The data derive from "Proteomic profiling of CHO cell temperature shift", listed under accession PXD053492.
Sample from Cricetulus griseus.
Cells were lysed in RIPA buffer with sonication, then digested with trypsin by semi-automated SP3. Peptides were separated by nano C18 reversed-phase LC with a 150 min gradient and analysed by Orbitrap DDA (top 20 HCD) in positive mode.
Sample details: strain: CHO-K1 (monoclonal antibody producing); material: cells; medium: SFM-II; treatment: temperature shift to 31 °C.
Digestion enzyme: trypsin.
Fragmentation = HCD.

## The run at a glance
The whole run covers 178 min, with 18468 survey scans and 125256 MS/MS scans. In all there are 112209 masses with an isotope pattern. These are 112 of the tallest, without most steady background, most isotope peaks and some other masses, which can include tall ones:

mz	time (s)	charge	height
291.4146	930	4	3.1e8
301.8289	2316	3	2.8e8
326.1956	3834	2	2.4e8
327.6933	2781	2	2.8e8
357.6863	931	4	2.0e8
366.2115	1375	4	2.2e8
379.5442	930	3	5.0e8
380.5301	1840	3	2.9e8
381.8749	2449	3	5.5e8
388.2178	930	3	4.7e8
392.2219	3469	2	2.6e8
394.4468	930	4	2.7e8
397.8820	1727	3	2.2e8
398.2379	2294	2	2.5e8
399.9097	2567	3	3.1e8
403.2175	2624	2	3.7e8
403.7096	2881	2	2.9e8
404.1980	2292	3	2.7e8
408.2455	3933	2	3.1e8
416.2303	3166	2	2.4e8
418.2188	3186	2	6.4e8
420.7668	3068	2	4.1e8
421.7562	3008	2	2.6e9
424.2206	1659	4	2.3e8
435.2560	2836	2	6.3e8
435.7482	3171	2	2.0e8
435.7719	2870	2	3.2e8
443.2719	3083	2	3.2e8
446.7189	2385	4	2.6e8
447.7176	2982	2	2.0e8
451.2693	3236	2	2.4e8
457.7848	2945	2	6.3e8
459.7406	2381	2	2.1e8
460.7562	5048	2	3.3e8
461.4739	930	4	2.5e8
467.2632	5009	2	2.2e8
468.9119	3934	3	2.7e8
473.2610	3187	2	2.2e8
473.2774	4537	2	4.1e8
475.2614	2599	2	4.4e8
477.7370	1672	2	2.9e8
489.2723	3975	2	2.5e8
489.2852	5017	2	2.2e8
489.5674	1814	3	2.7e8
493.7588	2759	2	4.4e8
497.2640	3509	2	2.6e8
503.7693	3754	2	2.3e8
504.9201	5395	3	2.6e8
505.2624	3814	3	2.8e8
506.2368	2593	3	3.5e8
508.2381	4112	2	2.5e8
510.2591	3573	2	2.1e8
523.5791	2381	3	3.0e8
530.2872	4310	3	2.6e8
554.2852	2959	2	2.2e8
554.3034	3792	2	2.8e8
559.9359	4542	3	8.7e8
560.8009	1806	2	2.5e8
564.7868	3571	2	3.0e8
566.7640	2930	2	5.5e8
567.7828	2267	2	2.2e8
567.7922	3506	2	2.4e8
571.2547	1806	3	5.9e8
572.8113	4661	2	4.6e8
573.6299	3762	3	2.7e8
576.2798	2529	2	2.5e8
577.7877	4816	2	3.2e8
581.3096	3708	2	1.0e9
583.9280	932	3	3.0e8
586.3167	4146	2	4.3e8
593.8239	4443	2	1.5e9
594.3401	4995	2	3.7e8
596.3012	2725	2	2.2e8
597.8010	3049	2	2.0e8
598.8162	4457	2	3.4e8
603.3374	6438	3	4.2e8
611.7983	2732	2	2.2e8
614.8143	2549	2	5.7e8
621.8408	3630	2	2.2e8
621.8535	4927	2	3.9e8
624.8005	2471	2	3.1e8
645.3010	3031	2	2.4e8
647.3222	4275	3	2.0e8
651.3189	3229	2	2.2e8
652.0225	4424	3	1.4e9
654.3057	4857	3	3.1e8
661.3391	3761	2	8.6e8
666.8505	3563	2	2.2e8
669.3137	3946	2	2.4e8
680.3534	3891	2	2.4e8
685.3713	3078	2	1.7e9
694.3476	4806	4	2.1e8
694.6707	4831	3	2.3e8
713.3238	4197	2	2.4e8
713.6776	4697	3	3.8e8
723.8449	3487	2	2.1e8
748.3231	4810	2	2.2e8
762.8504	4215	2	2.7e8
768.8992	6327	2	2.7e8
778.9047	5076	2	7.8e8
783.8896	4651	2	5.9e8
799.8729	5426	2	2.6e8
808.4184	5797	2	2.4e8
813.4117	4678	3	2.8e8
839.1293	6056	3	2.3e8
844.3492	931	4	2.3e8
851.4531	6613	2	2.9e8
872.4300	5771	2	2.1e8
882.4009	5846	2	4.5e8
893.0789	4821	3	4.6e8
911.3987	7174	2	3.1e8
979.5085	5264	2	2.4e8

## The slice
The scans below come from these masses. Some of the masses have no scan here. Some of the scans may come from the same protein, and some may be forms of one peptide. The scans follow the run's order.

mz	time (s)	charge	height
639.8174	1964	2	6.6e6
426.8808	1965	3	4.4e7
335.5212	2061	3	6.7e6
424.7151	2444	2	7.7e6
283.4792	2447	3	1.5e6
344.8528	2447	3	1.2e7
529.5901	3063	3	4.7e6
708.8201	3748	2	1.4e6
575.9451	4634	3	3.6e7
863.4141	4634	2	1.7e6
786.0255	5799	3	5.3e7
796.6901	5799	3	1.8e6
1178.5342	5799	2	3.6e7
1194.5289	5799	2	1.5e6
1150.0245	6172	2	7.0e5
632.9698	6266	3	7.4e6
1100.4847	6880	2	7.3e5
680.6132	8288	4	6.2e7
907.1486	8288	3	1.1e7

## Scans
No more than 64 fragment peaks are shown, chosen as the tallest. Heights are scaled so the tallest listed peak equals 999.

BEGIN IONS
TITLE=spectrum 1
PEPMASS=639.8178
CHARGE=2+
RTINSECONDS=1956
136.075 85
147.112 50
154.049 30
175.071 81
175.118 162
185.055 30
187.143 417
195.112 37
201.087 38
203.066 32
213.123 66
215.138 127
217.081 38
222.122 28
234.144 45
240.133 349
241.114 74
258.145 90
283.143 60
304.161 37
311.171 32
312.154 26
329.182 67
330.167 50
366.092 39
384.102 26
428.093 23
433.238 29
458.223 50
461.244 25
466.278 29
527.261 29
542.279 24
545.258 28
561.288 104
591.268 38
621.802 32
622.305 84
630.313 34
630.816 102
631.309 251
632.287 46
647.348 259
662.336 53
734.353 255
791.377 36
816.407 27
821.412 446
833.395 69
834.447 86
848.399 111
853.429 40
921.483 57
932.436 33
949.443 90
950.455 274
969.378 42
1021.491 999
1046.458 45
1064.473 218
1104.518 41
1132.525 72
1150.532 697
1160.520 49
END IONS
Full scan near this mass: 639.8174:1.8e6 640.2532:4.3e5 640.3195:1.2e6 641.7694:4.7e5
Interpretation: KEAESSPFVER (confident)
Assigned peaks:
175.071: internal-SS
175.118: y1
201.087: internal-EA
217.081: internal-ES
240.133: b2-H2O
258.145: b2
304.161: y2
311.171: b3-H2O
312.154: b3-NH3
329.182: b3
458.223: b4
545.258: b5
630.816: p-H2O 2+
631.309: p-NH3 2+
632.287: b6
647.348: y5
821.412: y7
932.436: y8-H2O
950.455: y8
1021.491: y9
1104.518: b10
1132.525: y10-H2O
1150.532: y10

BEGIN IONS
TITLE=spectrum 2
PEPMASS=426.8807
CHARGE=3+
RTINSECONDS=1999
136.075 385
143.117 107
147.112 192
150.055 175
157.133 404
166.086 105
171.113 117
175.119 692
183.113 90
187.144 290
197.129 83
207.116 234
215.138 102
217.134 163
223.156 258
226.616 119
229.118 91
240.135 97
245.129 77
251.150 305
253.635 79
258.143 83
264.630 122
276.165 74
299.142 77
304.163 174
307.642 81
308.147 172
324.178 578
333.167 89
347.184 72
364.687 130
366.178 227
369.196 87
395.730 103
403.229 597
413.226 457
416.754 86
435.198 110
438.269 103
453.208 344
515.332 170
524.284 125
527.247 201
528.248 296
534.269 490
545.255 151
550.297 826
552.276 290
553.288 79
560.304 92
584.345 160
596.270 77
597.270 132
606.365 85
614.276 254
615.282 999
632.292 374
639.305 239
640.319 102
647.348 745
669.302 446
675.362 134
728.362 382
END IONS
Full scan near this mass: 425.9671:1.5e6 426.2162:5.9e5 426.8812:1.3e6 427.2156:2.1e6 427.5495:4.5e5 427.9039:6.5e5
Same neutral mass as scan 1, at another charge. The peaks in common include scan 1's b2, b5, b6, y1, y2 and y5.
Interpretation: KEAESSPFVER (confident)
Assigned peaks:
175.119: y1
240.135: b2-H2O
258.143: b2
304.163: y2
307.642: b6-H2O 2+
324.178: y5 2+
403.229: y3
527.247: b5-H2O
545.255: b5
550.297: y4
614.276: b6-H2O
632.292: b6
647.348: y5

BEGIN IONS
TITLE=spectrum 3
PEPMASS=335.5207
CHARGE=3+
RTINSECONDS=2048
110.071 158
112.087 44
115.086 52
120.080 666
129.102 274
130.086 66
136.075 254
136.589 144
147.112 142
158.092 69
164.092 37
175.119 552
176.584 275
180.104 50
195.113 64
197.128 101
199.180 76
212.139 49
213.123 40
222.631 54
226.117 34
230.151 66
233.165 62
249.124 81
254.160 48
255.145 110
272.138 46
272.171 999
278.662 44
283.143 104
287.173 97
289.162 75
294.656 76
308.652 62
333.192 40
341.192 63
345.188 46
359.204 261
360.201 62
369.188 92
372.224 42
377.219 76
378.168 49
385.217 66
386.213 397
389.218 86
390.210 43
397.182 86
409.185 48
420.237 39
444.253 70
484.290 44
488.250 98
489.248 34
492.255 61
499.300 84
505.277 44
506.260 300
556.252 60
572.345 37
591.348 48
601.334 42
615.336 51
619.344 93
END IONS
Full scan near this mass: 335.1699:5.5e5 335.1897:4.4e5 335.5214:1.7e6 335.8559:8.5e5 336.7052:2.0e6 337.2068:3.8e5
Interpretation: KTFEINPR (confident)
Assigned peaks:
112.087: immonium R-NH3
120.080: immonium F
136.589: y2 2+
158.092: y1-NH3
175.119: y1
180.104: b3-H2O 2+
212.139: b2-H2O
213.123: b2-NH3
230.151: b2
249.124: internal-TF
254.160: y2-H2O
255.145: y2-NH3
272.171: y2
359.204: b3-H2O
369.188: y3-NH3
377.219: b3
386.213: y3
488.250: b4-H2O
499.300: y4
506.260: b4
591.348: a5
601.334: b5-H2O
619.344: b5

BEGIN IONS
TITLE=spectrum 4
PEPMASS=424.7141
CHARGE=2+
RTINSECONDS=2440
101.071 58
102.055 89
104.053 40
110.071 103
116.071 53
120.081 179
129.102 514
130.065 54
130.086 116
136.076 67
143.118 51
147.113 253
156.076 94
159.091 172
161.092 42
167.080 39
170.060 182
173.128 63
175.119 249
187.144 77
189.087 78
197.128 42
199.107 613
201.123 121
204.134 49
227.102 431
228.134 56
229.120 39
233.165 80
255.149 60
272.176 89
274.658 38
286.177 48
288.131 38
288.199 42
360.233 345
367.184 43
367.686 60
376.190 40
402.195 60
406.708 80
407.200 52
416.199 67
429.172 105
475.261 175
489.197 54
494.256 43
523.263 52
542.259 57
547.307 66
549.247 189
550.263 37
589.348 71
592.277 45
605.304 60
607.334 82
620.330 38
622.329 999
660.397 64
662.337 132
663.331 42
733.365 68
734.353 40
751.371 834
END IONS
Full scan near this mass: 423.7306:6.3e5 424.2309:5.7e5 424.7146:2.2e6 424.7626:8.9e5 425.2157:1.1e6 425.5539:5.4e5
Interpretation: PEFDGKR (confident)
Assigned peaks:
102.055: immonium E
120.081: immonium F
175.119: y1
199.107: a2
227.102: b2
360.233: y3
367.184: y6-H2O 2+
376.190: y6 2+
416.199: p-NH3 2+
475.261: y4
489.197: b4
605.304: y5-NH3
622.329: y5
733.365: y6-H2O
751.371: y6

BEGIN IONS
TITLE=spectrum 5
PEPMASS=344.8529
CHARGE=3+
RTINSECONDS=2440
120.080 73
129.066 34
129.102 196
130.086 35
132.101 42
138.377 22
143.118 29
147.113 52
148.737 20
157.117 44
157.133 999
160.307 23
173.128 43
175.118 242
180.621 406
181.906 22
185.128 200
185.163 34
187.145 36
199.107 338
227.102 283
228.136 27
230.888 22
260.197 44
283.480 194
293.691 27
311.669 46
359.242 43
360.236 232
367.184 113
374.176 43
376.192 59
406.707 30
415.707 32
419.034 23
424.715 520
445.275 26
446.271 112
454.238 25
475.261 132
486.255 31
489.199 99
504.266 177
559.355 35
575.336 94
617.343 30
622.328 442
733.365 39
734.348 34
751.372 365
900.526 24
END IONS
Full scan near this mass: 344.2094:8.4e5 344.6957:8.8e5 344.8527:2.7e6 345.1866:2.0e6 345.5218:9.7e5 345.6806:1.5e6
Relative to scan 4, this peptide measures about 184.12 Da heavier. The peaks in common include scan 4's y1, y3, y4, y5, y6 and y6 2+.
Interpretation: ALPEFDGKR (confident)
Assigned peaks:
120.080: immonium F
157.133: a2
175.118: y1
180.621: y3 2+
185.128: b2
199.107: internal-PE-CO
227.102: internal-PE
283.480: y7 3+
311.669: y5 2+
360.236: y3
367.184: y6-H2O 2+
376.192: y6 2+
415.707: y7-H2O 2+
424.715: y7 2+
475.261: y4
489.199: internal-PEFD
622.328: y5
733.365: y6-H2O
734.348: y6-NH3
751.372: y6

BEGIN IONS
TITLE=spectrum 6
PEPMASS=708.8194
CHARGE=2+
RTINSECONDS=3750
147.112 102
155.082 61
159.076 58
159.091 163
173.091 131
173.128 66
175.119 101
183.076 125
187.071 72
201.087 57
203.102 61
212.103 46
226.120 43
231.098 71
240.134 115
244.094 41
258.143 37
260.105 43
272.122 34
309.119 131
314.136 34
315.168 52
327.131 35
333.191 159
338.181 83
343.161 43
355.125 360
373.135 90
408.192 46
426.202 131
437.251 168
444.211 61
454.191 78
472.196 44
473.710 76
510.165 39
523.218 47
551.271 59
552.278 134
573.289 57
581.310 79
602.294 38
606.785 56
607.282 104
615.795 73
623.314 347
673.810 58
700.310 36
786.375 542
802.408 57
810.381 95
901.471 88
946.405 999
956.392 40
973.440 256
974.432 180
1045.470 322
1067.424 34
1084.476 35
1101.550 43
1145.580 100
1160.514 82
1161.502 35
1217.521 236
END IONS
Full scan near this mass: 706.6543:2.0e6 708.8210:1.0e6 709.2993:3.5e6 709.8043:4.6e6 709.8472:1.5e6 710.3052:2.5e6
Interpretation: ADEKYNDTFWK (confident)
Assigned peaks:
147.112: y1
159.076: a2
159.091: immonium W
187.071: b2
333.191: y2
426.202: b4-H2O
444.211: b4
551.271: y8 2+
581.310: y4
606.785: y9-H2O 2+
607.282: b5
615.795: y9 2+
700.310: p-NH3 2+
810.381: y6
973.440: y7
1067.424: b9-NH3
1084.476: b9
1101.550: y8

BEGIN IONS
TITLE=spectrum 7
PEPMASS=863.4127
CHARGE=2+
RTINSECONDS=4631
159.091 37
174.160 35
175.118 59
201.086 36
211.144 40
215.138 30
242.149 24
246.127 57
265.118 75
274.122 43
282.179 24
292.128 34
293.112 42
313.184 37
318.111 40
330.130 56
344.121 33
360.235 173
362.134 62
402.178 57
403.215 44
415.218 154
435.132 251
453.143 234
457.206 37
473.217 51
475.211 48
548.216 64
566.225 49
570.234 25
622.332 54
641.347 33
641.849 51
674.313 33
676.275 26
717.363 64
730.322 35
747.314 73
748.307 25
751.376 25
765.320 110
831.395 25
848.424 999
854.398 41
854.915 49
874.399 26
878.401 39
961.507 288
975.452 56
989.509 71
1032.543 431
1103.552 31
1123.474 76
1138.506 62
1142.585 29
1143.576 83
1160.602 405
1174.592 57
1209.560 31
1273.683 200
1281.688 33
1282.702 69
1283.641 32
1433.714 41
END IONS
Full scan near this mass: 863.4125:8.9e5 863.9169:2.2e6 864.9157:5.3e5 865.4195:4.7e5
Relative to scan 5, this peptide measures about 693.27 Da heavier. Recurring here: that scan's y1, y3, y5 and y6. Moved by the same mass: that scan's b2 to 878.401 (b7 here).
Interpretation: EYC(cam)IQALPEFDGKR (confident)
Assigned peaks:
175.118: y1
211.144: internal-LP
242.149: internal-IQ
246.127: internal-C(cam)I-CO
265.118: a2
274.122: internal-C(cam)I
282.179: internal-ALP
293.112: b2
313.184: internal-IQA
360.235: y3
402.178: internal-C(cam)IQ
435.132: b3-H2O
453.143: b3
473.217: internal-C(cam)IQA
548.216: b4-H2O
566.225: b4
622.332: y5
674.313: internal-PEFDGK
676.275: b5-H2O
717.363: y12 2+
747.314: b6-H2O
751.376: y6
765.320: b6
831.395: y7-NH3
848.424: y7
878.401: b7
961.507: y8
975.452: b8
1032.543: y9
1142.585: y10-H2O
1143.576: y10-NH3
1160.602: y10
1273.683: y11
1433.714: y12

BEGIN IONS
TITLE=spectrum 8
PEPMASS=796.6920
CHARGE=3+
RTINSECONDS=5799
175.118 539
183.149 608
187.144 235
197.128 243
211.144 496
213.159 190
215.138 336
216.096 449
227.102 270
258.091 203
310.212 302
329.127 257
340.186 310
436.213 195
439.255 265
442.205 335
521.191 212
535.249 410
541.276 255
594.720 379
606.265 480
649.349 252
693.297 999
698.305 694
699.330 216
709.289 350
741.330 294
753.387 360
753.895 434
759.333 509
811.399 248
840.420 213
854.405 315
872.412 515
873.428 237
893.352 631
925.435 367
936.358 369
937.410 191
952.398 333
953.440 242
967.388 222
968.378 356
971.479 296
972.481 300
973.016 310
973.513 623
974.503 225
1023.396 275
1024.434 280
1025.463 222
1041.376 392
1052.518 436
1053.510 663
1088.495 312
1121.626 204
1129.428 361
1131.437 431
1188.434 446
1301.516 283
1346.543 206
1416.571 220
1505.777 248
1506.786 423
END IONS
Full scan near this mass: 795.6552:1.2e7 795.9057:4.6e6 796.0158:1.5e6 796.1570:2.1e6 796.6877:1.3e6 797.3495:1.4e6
Interpretation: LTESPC(cam)ALVASQYGW(diox)SGNMER (fairly confident)
Assigned peaks:
175.118: y1
187.144: a2
197.128: b2-H2O
215.138: b2
329.127: internal-PC(cam)A
541.276: internal-PC(cam)ALV
606.265: y5
693.297: y6
709.289: y12 2+
741.330: b7-H2O
759.333: b7
854.405: b8-H2O
872.412: b8
893.352: y7-H2O
968.378: y8
971.479: b9
972.481: b9 M+1
1131.437: y9
1346.543: y11

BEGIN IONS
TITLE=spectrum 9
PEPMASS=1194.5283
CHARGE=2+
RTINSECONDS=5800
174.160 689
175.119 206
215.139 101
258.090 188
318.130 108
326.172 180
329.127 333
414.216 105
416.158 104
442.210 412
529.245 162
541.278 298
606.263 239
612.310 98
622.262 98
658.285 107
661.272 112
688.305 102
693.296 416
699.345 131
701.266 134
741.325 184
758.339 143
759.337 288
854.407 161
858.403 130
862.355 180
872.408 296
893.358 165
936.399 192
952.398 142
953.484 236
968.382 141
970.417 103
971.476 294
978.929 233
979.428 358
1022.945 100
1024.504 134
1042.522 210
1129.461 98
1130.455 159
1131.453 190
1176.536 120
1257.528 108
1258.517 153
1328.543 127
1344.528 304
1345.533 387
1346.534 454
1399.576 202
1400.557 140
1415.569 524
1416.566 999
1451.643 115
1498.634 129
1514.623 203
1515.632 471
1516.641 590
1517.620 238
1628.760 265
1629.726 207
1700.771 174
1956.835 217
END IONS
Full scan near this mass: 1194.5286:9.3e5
The same neutral mass as scan 8, at another charge and at about the same time. Recurring here: that scan's b8, b9, y1, y5, y6, y8, y9 and y11.
Interpretation: LTESPC(cam)ALVASQYGW(diox)SGNMER (fairly confident)
Assigned peaks:
175.119: y1
215.139: b2
258.090: internal-PC(cam)
318.130: internal-TES
326.172: b3-H2O
329.127: internal-PC(cam)A
416.158: internal-SPC(cam)A
442.210: internal-PC(cam)AL
541.278: internal-PC(cam)ALV
606.263: y5
688.305: b6
693.296: y6
741.325: b7-H2O
759.337: b7
854.407: b8-H2O
872.408: b8
893.358: y7-H2O
953.484: b9-H2O
968.382: y8
970.417: y17-H2O 2+
971.476: b9
979.428: y17 2+
1022.945: y18 2+
1024.504: b10-H2O
1042.522: b10
1129.461: y20-NH3 2+
1131.453: y9
1328.543: y11-H2O
1346.534: y11
1399.576: y12-H2O
1400.557: y12-NH3
1498.634: y13-H2O
1516.641: y13
1629.726: y14
1700.771: y15

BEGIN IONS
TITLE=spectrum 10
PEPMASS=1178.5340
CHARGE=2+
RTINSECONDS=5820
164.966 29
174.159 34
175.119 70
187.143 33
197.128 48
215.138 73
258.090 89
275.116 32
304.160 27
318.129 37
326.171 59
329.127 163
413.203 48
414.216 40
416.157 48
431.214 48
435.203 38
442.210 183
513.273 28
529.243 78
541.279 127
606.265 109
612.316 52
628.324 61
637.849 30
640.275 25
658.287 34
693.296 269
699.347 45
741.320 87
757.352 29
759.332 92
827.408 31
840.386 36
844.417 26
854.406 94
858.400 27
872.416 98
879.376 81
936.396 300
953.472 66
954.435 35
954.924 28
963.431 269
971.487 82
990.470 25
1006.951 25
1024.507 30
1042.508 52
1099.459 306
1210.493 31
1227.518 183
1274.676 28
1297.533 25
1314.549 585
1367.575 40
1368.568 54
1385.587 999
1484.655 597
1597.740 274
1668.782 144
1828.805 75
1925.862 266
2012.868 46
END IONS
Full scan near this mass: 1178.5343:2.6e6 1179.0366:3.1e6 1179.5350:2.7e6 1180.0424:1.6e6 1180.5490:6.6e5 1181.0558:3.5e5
Against scan 9, this peptide measures about 31.99 Da lighter. The peaks in common include that scan's b2, b7, b8, b9, y1, y5 and y6. Shifted by that mass: that scan's y8 to 936.396, y9 to 1099.459, y11 to 1314.549, y13 to 1484.655, y14 to 1597.740.
Interpretation: LTESPC(cam)ALVASQYGWSGNMER (confident)
Assigned peaks:
175.119: y1
187.143: a2
197.128: b2-H2O
215.138: b2
258.090: internal-PC(cam)
304.160: y2
318.129: internal-TES
326.171: b3-H2O
329.127: internal-PC(cam)A
413.203: b4-H2O
416.157: internal-SPC(cam)A
431.214: b4
435.203: y3
442.210: internal-PC(cam)AL
541.279: internal-PC(cam)ALV
606.265: y5
612.316: internal-PC(cam)ALVA
693.296: y6
741.320: b7-H2O
759.332: b7
844.417: a8
854.406: b8-H2O
872.416: b8
879.376: y7
936.396: y8
953.472: b9-H2O
954.435: y17-H2O 2+
954.924: y17-NH3 2+
963.431: y17 2+
971.487: b9
1006.951: y18 2+
1024.507: b10-H2O
1099.459: y9
1210.493: y10-NH3
1227.518: y10
1297.533: y11-NH3
1314.549: y11
1367.575: y12-H2O
1368.568: y12-NH3
1385.587: y12
1484.655: y13
1597.740: y14
1668.782: y15
1828.805: y16
1925.862: y17

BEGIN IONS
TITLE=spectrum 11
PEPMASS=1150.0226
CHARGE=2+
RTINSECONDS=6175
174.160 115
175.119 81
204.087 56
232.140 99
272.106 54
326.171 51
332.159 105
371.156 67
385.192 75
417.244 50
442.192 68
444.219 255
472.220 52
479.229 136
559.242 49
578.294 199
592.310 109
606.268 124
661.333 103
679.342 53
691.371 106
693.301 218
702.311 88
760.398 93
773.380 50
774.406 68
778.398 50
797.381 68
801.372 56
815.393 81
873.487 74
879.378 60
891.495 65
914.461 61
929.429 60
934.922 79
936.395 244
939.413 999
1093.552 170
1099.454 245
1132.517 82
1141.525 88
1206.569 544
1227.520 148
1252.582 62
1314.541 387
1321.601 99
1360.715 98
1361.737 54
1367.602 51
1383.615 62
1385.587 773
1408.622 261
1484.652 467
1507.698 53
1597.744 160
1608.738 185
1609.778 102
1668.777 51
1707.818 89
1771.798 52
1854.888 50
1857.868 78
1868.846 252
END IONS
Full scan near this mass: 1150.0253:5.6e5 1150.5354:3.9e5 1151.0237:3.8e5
Compared with scan 10, this peptide measures about 57.02 Da lighter. Recurring here: scan 10's y8, y9, y10, y11, y12, y13, y14 and y15. Moved by the same mass: that scan's b7 to 702.311, b8 to 815.393, b9 to 914.461, y16 to 1771.798, y17 to 1868.846.
Interpretation: LTESPCALVASQYGWSGNMER (confident)
Assigned peaks:
175.119: y1
272.106: internal-PCA
326.171: b3-H2O
385.192: internal-PCAL
606.268: y5
693.301: y6
702.311: b7
797.381: b8-H2O
815.393: b8
879.378: y7
914.461: b9
934.922: y17 2+
936.395: y8
1099.454: y9
1141.525: p-NH3 2+
1227.520: y10
1314.541: y11
1385.587: y12
1484.652: y13
1597.744: y14
1668.777: y15
1771.798: y16
1868.846: y17

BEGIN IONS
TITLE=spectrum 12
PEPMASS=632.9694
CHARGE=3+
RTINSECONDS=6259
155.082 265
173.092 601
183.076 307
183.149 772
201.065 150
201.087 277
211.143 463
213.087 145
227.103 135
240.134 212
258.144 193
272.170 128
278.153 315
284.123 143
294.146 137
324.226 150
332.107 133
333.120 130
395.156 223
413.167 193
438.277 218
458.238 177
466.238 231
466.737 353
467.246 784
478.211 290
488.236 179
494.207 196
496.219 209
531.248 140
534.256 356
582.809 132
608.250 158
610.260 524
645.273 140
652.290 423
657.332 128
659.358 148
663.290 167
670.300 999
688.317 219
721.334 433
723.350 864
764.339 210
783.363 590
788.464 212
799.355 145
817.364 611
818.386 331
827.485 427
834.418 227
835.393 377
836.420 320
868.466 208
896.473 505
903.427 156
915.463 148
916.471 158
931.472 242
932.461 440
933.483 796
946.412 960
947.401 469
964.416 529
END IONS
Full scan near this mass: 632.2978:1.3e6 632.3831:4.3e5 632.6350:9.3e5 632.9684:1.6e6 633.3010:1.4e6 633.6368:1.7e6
Interpretation: EATEKEFEPLLNW(diox)MK (fairly confident)
Assigned peaks:
173.092: a2
183.076: b2-H2O
183.149: internal-PL-CO
201.087: b2
211.143: internal-PL
227.103: internal-EP
240.134: internal-EK-H2O
258.144: internal-EK
278.153: y2
284.123: b3-H2O
324.226: internal-PLL
333.120: internal-NW(diox)
413.167: b4-H2O
467.246: y7 2+
478.211: y3-H2O
488.236: internal-TEKE
496.219: y3
531.248: b9 2+
534.256: internal-EKEF
610.260: y4
670.300: b6-H2O
688.317: b6
723.350: y5
817.364: b7-H2O
835.393: b7
836.420: y6
916.471: y7-NH3
933.483: y7
946.412: b8-H2O
947.401: b8-NH3
964.416: b8

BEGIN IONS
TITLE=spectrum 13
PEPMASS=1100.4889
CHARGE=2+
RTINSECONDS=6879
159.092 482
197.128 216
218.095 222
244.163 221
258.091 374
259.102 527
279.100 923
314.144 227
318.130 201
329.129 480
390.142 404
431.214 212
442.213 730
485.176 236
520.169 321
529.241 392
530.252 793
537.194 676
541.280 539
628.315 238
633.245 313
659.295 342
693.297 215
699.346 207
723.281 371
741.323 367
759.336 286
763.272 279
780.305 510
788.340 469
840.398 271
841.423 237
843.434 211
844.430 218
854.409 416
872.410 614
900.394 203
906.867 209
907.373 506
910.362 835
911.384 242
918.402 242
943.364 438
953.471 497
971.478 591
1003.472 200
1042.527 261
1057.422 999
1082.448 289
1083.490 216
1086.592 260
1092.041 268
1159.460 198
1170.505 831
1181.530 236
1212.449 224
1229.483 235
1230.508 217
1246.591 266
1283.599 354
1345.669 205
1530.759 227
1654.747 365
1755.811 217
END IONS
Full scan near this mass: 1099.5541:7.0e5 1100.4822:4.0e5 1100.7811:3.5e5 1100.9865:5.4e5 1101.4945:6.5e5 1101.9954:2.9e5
Against scan 10, this peptide measures about 156.09 Da lighter. Recurring here: that scan's b4, b7, b8 and b9. Moved by the same mass: that scan's y6 to 537.194 (y5 here), y7 to 723.281 (y6 here), y8 to 780.305 (y7 here), y9 to 943.364 (y8 here), y12 to 1229.483 (y11 here).
Interpretation: LTESPC(cam)ALVASQYGWSGNME (confident)
Assigned peaks:
159.092: immonium W
197.128: b2-H2O
259.102: internal-SGN
279.100: y2
318.130: internal-TES
329.129: internal-PC(cam)A
390.142: internal-SGNM
431.214: b4
442.213: internal-PC(cam)AL
520.169: y5-NH3
537.194: y5
541.280: internal-PC(cam)ALV
723.281: y6
741.323: b7-H2O
759.336: b7
763.272: y7-NH3
780.305: y7
844.430: a8
854.409: b8-H2O
872.410: b8
943.364: y8
953.471: b9-H2O
971.478: b9
1042.527: b10
1212.449: y11-NH3
1229.483: y11

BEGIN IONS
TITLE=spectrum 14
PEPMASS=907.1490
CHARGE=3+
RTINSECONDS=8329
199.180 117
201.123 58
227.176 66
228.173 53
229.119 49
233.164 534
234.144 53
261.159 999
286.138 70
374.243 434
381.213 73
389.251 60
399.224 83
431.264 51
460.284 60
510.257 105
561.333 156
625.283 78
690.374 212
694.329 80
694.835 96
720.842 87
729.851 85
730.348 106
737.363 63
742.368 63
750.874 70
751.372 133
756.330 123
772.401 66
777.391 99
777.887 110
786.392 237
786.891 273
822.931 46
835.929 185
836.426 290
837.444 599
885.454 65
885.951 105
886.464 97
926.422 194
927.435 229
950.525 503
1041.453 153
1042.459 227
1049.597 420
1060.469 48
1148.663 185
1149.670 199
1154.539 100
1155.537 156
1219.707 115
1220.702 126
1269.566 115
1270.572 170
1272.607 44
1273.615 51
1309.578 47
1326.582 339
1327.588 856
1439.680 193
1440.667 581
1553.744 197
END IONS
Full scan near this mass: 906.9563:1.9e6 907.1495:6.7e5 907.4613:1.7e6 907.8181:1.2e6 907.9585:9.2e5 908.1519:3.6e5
Interpretation: VKEDEDDKTVLDLAVVLFETATLR (confident)
Assigned peaks:
228.173: b2
389.251: y3
399.224: internal-DLAV
460.284: y4
561.333: y5
690.374: y6
694.329: b12 2+
694.835: b12 2+ M+1
742.368: b13-NH3 2+
750.874: b13 2+
777.391: b14-H2O 2+
777.887: b14-NH3 2+
786.392: b14 2+
786.891: b14 2+ M+1
835.929: b15 2+
836.426: b15 2+ M+1
837.444: y7
885.454: b16 2+
885.951: b16 2+ M+1
950.525: y8
1042.459: b9-H2O
1049.597: y9
1060.469: b9
1148.663: y10
1149.670: y10 M+1
1219.707: y11
1220.702: y11 M+1
1272.607: b11
1273.615: b11 M+1
1553.744: b14-H2O
Another precursor seems to contribute: FLILGDLDGLMDEFSK/2 at m/z 906.95, with y2 234.144, b2 261.159, b3 374.243, y3 381.213, y4 510.257, y5 625.283, y8 926.422, y9 1041.453, y10 1154.539, y11 1269.566, y12 1326.582

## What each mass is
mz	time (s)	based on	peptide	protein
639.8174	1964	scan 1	KEAESSPFVER	Hsp90b1
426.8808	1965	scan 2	KEAESSPFVER	Hsp90b1
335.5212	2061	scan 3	KTFEINPR	Hsp90b1
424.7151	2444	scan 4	PEFDGKR	Hsp90b1
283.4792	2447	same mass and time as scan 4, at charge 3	PEFDGKR	Hsp90b1
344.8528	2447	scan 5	ALPEFDGKR	Hsp90b1
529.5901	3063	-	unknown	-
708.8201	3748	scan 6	ADEKYNDTFWK	Hsp90b1
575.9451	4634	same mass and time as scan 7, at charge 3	EYC(cam)IQALPEFDGKR	Hsp90b1
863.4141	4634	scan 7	EYC(cam)IQALPEFDGKR	Hsp90b1
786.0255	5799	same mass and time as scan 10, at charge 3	LTESPC(cam)ALVASQYGWSGNMER	Hsp90b1
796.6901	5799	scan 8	LTESPC(cam)ALVASQYGW(diox)SGNMER	Hsp90b1
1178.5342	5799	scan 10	LTESPC(cam)ALVASQYGWSGNMER	Hsp90b1
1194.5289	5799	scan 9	LTESPC(cam)ALVASQYGW(diox)SGNMER	Hsp90b1
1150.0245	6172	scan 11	LTESPCALVASQYGWSGNMER	Hsp90b1
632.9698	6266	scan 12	EATEKEFEPLLNW(diox)MK	Hsp90b1
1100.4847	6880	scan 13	LTESPC(cam)ALVASQYGWSGNME	Hsp90b1
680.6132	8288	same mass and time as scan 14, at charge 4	VKEDEDDKTVLDLAVVLFETATLR	Hsp90b1
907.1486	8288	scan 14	VKEDEDDKTVLDLAVVLFETATLR	Hsp90b1

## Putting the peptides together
- Scans 1, 2, 3, 4, 5, 6, 7, 8, 9, 10, 11, 12, 13 and 14: 10 peptides of Endoplasmin (Hsp90b1, G3HQM6). These scans cover residues 476-486, 547-557, 574-587, 609-623, 640-660, 683-690 and 701-724 of its 803 residues.